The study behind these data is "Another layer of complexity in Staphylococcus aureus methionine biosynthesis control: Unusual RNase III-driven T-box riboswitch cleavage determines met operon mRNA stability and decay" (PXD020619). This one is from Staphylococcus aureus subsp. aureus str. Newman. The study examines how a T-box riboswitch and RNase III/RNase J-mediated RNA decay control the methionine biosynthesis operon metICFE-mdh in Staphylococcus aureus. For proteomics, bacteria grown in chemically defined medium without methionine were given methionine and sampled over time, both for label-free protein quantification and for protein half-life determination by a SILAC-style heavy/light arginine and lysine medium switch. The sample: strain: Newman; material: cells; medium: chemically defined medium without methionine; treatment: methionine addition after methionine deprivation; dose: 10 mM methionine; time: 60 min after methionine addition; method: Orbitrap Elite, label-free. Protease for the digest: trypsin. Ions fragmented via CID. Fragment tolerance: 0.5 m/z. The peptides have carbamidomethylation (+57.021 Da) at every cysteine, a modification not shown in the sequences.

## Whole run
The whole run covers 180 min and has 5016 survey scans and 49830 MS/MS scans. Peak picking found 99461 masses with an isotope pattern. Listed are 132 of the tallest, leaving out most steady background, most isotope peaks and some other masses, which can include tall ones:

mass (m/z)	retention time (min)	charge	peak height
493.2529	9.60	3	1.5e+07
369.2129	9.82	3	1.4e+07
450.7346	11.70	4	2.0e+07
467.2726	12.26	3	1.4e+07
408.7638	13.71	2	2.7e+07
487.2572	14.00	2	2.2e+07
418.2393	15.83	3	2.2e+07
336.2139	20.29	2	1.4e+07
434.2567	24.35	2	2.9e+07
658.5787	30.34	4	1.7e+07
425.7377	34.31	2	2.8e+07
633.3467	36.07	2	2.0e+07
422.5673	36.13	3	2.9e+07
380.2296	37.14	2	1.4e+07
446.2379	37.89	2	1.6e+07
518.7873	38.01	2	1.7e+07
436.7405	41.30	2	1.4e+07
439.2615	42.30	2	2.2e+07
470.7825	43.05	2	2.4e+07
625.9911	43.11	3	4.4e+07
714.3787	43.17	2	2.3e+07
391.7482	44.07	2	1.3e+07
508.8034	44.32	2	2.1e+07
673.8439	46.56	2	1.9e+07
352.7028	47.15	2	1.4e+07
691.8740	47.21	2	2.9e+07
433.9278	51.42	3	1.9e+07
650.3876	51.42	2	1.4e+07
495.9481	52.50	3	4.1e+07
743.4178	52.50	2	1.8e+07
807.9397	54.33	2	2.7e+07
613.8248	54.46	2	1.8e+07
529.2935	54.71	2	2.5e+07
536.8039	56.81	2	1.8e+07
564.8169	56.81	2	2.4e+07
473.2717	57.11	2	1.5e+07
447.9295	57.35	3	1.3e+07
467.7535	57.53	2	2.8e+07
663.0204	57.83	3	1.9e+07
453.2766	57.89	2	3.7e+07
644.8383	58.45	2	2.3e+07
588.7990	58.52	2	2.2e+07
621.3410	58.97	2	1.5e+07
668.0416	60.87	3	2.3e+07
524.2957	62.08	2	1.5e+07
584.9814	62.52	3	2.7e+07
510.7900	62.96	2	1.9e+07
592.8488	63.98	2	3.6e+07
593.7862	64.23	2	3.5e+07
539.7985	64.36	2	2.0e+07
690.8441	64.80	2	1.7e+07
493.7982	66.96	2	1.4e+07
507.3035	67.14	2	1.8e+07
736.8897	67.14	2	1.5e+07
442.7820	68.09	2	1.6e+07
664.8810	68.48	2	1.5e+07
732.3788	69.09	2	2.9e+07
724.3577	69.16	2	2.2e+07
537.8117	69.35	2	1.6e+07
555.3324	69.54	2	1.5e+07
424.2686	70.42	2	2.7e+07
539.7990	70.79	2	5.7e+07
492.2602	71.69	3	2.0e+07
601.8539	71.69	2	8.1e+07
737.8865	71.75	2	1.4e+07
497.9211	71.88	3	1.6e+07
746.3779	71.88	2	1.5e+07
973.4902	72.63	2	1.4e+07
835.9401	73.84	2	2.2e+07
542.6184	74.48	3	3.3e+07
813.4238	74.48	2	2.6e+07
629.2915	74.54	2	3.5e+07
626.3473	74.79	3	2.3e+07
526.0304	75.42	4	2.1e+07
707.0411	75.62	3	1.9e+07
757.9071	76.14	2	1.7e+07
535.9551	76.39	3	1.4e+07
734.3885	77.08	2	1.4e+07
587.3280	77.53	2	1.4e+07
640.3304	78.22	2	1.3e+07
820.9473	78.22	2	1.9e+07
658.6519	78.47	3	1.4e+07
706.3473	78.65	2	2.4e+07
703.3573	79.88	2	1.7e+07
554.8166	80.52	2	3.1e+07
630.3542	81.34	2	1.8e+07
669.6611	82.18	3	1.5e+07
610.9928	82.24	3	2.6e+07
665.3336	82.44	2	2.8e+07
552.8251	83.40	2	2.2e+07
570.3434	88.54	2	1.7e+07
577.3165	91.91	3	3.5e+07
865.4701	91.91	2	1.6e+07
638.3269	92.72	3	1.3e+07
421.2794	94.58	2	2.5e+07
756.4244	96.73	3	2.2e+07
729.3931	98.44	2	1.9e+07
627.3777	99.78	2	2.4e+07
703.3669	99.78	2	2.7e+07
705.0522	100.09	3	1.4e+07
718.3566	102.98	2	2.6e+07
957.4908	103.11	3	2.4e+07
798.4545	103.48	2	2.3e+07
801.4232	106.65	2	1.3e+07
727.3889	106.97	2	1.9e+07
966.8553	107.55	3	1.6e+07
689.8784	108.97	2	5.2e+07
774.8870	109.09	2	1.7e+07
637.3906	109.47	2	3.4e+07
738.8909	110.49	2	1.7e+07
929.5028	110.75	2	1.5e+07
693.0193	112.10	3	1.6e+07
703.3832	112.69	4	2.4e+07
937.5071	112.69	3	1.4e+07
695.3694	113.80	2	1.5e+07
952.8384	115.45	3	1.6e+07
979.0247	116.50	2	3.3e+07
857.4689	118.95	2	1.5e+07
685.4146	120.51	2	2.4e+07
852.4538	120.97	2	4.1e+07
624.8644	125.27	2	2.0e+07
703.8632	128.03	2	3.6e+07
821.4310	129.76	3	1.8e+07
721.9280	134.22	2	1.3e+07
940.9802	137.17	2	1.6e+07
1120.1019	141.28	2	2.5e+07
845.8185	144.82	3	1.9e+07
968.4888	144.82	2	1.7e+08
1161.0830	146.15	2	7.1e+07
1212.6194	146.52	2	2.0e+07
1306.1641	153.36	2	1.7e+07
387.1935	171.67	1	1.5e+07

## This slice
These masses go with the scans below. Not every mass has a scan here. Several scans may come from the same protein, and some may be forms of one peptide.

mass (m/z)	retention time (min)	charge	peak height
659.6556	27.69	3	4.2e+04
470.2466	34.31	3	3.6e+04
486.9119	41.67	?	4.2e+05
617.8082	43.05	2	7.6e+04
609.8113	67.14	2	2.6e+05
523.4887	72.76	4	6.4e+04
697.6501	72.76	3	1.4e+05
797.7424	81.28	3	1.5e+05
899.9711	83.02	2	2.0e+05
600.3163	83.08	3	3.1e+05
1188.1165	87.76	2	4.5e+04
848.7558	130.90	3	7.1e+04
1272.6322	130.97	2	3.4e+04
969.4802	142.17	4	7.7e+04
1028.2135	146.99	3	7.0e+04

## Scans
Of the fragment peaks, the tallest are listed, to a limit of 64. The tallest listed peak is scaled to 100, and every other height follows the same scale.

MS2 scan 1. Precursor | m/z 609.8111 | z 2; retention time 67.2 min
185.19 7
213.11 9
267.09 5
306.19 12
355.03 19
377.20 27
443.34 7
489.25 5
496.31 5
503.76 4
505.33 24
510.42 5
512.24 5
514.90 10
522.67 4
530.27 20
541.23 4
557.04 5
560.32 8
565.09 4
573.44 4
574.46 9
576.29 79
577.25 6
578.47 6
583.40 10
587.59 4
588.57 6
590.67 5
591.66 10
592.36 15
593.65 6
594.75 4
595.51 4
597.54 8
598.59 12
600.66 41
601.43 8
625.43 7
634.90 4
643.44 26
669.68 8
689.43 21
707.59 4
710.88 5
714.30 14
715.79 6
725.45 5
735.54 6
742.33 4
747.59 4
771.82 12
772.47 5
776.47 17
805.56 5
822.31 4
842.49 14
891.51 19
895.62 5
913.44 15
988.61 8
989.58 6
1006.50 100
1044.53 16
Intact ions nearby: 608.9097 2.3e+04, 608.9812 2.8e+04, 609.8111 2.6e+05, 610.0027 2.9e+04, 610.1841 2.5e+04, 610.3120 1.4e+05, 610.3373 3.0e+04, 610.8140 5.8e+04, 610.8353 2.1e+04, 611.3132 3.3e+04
What each peak is:
306.19  y2
377.20  y3
505.33  y4
576.29  y5
689.43  y6
776.47  y7
891.51  y8
1006.50  y9
503.76  y9^2+
560.32  y10^2+
213.11  b2
443.34  b4
530.27  b5
643.44  b6
714.30  b7
842.49  b8
913.44  b9
1044.53  b10
512.24  b5-H2O
625.43  b6-H2O
895.62  b9-H2O
185.19  a2
600.66  precursor-H2O^2+
577.25  y5 13C
Putative peptide: VIDDSIAQAMR, probability 99%

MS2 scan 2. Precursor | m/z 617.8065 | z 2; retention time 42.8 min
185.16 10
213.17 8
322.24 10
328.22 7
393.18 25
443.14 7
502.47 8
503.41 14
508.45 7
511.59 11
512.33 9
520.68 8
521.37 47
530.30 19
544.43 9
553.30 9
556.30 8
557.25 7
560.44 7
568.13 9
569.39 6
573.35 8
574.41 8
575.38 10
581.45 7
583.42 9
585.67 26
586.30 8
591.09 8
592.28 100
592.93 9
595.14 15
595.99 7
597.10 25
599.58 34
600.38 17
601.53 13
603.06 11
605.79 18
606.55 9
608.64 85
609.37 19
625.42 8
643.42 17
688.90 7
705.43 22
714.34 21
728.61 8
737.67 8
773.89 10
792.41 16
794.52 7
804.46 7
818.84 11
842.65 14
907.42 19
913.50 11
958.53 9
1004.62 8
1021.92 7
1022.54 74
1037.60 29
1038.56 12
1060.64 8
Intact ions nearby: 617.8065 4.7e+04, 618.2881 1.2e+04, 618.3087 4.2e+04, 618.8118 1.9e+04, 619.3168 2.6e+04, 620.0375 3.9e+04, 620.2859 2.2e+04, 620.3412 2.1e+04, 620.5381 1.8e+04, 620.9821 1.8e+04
Against scan 1, this peptide measures about 15.99 Da heavier. The peaks in common include that scan's b2, b4, b5, b6, b7, b8 and b9. Moved by the same mass: scan 1's b10 to 1060.64, y2 to 322.24, y3 to 393.18, y4 to 521.37, y5 to 592.28.
What each peak is:
322.24  y2
393.18  y3
521.37  y4
592.28  y5
705.43  y6
792.41  y7
907.42  y8
1022.54  y9
213.17  b2
328.22  b3
443.14  b4
530.30  b5
643.42  b6
714.34  b7
842.65  b8
913.50  b9
1060.64  b10
575.38  y5-NH3
1004.62  y9-H2O
625.42  b6-H2O
185.16  a2
608.64  precursor-H2O^2+
Putative peptide: VIDDSIAQAM(ox)R, probability 99%

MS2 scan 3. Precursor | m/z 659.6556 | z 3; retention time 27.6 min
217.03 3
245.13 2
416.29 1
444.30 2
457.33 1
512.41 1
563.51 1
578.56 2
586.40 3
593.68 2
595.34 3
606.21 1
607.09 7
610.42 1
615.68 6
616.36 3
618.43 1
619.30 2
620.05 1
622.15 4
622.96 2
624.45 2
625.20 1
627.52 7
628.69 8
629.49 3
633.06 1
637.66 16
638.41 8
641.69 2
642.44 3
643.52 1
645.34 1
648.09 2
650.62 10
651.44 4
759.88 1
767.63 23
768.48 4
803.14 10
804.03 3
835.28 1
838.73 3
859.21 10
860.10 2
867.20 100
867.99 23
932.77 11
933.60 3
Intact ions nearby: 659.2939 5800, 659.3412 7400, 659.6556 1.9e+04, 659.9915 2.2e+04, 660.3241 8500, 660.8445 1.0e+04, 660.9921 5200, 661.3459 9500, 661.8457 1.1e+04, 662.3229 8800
What each peak is:
767.63  y12^2+
803.14  y13^2+
838.73  y14^2+
867.20  y15^2+
932.77  y16^2+
622.15  y16^3+
Putative peptide: IMGAAPISEEERENM(ox)KR, probability 90%

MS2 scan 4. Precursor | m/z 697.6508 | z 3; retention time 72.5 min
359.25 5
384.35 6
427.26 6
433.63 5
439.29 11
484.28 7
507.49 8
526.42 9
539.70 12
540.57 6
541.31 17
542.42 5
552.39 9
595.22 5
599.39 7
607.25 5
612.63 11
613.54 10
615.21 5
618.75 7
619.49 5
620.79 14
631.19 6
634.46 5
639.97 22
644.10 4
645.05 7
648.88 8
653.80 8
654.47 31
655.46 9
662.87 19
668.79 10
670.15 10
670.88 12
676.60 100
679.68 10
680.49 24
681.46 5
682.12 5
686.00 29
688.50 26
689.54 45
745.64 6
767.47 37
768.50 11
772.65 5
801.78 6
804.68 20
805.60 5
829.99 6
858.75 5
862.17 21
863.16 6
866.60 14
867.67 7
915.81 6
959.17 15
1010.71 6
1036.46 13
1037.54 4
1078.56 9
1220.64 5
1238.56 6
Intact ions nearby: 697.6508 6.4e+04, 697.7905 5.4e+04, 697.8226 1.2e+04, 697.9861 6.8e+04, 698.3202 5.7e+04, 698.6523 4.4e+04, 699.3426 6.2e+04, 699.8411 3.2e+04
What each peak is:
427.26  y3
654.47  y5
767.47  y6
384.35  y6^2+
866.60  y7
507.49  y8^2+
804.68  y13^2+
862.17  y14^2+
668.79  y17^3+
484.28  b5
688.50  b7
1078.56  b10
539.70  b10^2+
662.87  b12^2+
541.31  y4 or b6
639.97  y16^3+ or b17^3+
959.17  y16^2+ or b17^2+
655.46  y5 13C
768.50  y6 13C
867.67  y7 13C
Putative peptide: SSGHDGFM(ox)QDFVLLNHDR, probability 99%

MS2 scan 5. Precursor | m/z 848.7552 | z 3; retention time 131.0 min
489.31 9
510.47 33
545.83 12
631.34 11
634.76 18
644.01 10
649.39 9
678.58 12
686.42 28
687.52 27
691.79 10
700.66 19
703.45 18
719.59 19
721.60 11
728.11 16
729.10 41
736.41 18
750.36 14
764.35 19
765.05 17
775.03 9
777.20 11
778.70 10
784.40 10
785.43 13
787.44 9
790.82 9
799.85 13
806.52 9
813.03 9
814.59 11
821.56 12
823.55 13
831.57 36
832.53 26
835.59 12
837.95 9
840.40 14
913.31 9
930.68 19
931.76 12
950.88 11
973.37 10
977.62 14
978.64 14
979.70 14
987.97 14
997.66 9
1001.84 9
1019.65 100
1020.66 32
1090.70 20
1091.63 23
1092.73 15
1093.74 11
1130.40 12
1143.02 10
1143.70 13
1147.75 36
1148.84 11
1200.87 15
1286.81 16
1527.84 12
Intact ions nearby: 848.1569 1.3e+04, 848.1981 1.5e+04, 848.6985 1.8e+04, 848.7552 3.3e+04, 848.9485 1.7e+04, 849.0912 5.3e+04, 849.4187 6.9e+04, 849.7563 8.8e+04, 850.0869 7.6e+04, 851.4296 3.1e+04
What each peak is:
686.42  y6
977.62  y8
489.31  y8^2+
1090.70  y9
545.83  y9^2+
790.82  y13^2+
840.40  y14^2+
1200.87  y20^2+
750.36  b7
728.11  b13^2+
784.40  b14^2+
978.64  b17^2+
831.57  y14-H2O^2+ or y7-H2O
Putative peptide: SGSKDFQDVVDLYIQYPDIVDK, probability 90%

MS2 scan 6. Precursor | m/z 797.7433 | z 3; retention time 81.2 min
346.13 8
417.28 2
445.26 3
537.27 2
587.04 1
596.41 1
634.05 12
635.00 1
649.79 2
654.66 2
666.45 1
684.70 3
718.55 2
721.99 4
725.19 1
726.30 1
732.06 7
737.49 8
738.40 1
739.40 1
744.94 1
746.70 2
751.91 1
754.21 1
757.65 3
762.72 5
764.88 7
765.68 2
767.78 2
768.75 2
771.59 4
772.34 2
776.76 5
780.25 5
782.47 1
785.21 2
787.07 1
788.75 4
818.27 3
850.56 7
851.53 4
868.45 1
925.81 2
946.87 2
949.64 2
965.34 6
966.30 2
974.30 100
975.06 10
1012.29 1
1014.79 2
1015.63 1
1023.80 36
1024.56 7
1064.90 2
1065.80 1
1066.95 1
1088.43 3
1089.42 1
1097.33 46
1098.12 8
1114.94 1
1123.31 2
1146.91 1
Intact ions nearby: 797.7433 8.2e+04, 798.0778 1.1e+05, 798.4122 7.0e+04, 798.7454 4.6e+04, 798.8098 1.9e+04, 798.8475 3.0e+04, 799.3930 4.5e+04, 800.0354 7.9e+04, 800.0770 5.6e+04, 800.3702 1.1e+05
What each peak is:
737.49  y6
850.56  y7
654.66  y11^2+
818.27  y14^2+
925.81  y16^2+
974.30  y17^2+
1023.80  y18^2+
1097.33  y19^2+
346.13  b3
445.26  b4
757.65  b7
721.99  b13^2+
771.59  b14^2+
1123.31  b20^2+
738.40  y6 13C
851.53  y7 13C
Putative peptide: VVM(ox)VPNTPTEKDDVIAENYLK, probability 99%

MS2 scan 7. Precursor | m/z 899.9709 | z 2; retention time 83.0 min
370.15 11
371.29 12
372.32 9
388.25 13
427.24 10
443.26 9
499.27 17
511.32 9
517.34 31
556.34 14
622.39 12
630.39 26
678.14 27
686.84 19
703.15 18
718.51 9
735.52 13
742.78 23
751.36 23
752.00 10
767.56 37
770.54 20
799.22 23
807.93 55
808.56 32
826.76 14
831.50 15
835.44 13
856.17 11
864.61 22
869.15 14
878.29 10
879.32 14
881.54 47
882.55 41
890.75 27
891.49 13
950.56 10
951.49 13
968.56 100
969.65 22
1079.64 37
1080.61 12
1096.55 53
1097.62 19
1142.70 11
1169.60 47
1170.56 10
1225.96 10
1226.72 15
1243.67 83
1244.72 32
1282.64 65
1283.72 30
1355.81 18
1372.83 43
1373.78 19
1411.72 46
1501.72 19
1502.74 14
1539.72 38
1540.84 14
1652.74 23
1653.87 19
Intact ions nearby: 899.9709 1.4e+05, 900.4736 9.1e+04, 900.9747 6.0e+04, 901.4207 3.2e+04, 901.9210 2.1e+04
What each peak is:
388.25  y3
517.34  y4
630.39  y5
767.56  y6
881.54  y7
968.56  y8
1096.55  y9
1243.67  y10
622.39  y10^2+
1372.83  y11
686.84  y11^2+
1501.72  y12
751.36  y12^2+
807.93  y13^2+
864.61  y14^2+
427.24  b4
556.34  b5
831.50  b7
1169.60  b10
1282.64  b11
1411.72  b12
1539.72  b13
770.54  b13^2+
1652.74  b14
371.29  y3-NH3
499.27  y4-H2O
950.56  y8-H2O
951.49  y8-NH3
969.65  y8 13C
1097.62  y9 13C
1170.56  b10 13C
1244.72  y10 13C
1283.72  b11 13C
1373.78  y11 13C
1502.74  y12 13C
1540.84  b13 13C
1653.87  b14 13C
Putative peptide: ALLEEFQSNHIEQLK, probability 99%

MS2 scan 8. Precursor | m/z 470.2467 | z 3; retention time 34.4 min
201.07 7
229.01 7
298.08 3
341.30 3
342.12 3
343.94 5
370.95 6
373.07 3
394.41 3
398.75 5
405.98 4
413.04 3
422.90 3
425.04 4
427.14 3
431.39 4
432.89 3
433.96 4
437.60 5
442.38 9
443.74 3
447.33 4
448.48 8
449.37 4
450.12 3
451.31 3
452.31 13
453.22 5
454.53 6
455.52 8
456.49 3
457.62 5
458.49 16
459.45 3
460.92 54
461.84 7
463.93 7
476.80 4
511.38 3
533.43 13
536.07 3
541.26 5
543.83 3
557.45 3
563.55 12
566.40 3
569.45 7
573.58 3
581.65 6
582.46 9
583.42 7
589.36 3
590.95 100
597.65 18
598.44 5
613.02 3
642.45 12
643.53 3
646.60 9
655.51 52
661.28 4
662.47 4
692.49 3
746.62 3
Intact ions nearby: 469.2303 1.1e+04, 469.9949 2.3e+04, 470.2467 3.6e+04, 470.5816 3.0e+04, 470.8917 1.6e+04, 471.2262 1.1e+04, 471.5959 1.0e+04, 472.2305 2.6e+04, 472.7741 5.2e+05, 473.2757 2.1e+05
What each peak is:
581.65  y4
533.43  y8^2+
590.95  y9^2+
655.51  y10^2+
457.62  b4
563.55  y4-H2O
646.60  y10-H2O^2+
Putative peptide: VEDINKEMFKR, probability 99%

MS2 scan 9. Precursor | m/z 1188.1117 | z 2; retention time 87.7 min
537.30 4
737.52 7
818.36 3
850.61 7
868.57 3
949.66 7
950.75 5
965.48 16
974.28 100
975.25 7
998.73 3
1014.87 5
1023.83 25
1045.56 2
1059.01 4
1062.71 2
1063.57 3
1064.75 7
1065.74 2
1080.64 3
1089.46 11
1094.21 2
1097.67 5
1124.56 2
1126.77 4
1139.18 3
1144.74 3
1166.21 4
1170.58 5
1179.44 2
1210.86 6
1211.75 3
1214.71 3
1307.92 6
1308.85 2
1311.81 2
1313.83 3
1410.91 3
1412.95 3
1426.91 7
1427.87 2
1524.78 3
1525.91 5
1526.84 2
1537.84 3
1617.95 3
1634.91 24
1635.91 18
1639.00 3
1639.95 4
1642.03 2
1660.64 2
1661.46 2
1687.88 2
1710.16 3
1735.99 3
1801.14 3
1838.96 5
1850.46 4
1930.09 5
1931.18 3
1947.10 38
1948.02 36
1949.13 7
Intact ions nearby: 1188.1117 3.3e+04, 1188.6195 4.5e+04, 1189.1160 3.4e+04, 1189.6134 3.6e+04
Against scan 6, the neutral mass is about 16.00 Da lighter. Recurring here: scan 6's y6, y7, y17^2+ and y18^2+. Shifted by that mass, divided by the ion's charge: scan 6's y19^2+ to 1089.46.
What each peak is:
537.30  y4
737.52  y6
850.61  y7
949.66  y8
1064.75  y9
1307.92  y11
1537.84  y13
1634.91  y14
1735.99  y15
868.57  y15^2+
1947.10  y17
974.28  y17^2+
1023.83  y18^2+
1089.46  y19^2+
1311.81  b12
1426.91  b13
1525.91  b14
1639.00  b15
1838.96  b17
1617.95  y14-NH3
1930.09  y17-NH3
965.48  y17-H2O^2+ or y17-NH3^2+
950.75  y8 13C
1065.74  y9 13C
1308.85  y11 13C
1427.87  b13 13C
1526.84  b14 13C
1635.91  y14 13C
1639.95  b15 13C
1931.18  y17-NH3 13C
1948.02  y17 13C
Putative peptide: VVMVPNTPTEKDDVIAENYLK, probability 99%

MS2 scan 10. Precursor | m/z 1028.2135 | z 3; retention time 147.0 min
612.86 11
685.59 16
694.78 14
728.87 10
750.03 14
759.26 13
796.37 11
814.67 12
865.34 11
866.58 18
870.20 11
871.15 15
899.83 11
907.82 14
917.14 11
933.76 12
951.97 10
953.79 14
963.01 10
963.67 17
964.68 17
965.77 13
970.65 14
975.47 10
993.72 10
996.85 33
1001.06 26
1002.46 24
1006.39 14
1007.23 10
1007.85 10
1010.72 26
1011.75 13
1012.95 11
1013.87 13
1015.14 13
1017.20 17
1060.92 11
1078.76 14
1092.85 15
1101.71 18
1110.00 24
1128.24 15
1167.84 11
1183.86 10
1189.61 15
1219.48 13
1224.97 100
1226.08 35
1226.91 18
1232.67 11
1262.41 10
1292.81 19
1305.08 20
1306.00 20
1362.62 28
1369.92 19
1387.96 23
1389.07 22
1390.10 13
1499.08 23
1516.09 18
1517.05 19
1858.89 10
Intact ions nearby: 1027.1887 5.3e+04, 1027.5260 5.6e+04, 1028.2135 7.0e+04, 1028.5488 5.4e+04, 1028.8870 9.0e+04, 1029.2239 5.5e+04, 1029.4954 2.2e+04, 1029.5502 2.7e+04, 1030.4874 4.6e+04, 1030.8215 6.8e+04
Relative to scan 5, the neutral mass is about 538.37 Da heavier. Shifted by that mass, divided by the ion's charge: scan 5's y6 to 1224.97 (y11 here), y8 to 1516.09 (y13 here), y14^2+ to 1110.00 (y19^2+ here).
What each peak is:
685.59  y6
899.83  y8
1224.97  y11
1387.96  y12
694.78  y12^2+
1516.09  y13
1010.72  y17^2+
1110.00  y19^2+
1305.08  y22^2+
1362.62  y23^2+
1092.85  b19^2+
1226.08  y11 13C
1389.07  y12 13C
1517.05  y13 13C
Putative peptide: SGSKDFQDVVDLYIQYPDIVDKLALLK, probability 99%

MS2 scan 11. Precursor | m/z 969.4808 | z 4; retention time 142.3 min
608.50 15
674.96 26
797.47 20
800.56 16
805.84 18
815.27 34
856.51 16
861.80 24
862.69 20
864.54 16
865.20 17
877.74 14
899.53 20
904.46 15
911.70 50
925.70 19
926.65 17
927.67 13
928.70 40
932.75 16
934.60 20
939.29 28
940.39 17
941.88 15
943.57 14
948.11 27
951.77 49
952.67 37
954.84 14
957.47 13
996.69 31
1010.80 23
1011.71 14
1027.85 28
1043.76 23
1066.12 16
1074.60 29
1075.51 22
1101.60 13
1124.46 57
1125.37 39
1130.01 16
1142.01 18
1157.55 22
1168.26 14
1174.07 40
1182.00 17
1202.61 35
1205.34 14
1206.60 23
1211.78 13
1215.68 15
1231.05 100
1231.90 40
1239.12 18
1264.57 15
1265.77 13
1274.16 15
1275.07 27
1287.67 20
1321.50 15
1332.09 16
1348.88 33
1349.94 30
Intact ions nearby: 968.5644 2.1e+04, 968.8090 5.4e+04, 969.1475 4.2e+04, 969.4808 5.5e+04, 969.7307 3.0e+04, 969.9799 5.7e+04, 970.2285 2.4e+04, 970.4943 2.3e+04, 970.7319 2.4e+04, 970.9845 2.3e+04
What each peak is:
996.69  y8
1348.88  y12
911.70  y16^2+
1010.80  y18^2+
1124.46  y20^2+
1202.61  y22^2+
1231.05  y23^2+
800.56  b7
1043.76  b9
1215.68  b11
608.50  b11^2+
815.27  b16^2+
928.70  b18^2+
1027.85  b20^2+
1264.57  b24^2+
1142.01  b22^2+ or b33^3+
1174.07  y21^2+ or y33^3+
1349.94  y12 13C
Putative peptide: DKIDEAKNEGDSIGGVVQVVVENMPVGVGSYVHYDR, probability 90%

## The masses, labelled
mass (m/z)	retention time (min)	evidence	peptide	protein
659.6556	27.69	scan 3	IMGAAPISEEERENM(ox)KR	aroC
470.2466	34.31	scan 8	VEDINKEMFKR	aroC
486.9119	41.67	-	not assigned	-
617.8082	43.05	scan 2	VIDDSIAQAM(ox)R	aroC
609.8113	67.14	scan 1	VIDDSIAQAMR	aroC
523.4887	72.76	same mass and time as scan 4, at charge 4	SSGHDGFM(ox)QDFVLLNHDR	tarJ
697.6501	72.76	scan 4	SSGHDGFM(ox)QDFVLLNHDR	tarJ
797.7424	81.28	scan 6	VVM(ox)VPNTPTEKDDVIAENYLK	tarJ
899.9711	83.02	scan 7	ALLEEFQSNHIEQLK	aroC
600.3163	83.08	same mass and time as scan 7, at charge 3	ALLEEFQSNHIEQLK	aroC
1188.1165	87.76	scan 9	VVMVPNTPTEKDDVIAENYLK	tarJ
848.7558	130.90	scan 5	SGSKDFQDVVDLYIQYPDIVDK	tarJ
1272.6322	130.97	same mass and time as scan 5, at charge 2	SGSKDFQDVVDLYIQYPDIVDK	tarJ
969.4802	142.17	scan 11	DKIDEAKNEGDSIGGVVQVVVENMPVGVGSYVHYDR	aroC
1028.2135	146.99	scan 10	SGSKDFQDVVDLYIQYPDIVDKLALLK	tarJ

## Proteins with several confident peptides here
- Scans 1, 2, 3, 7, 8 and 11: 5 peptides of Chorismate synthase (aroC, A6QH17). These scans cover residues 29-39, 87-103, 191-237 and 361-375 of its 388 residues.
- Scans 4, 5, 6, 9 and 10: 4 peptides of Ribulose-5-phosphate reductase (tarJ, A0A0H3K5U9). These scans cover residues 84-104, 110-127 and 282-308 of its 341 residues.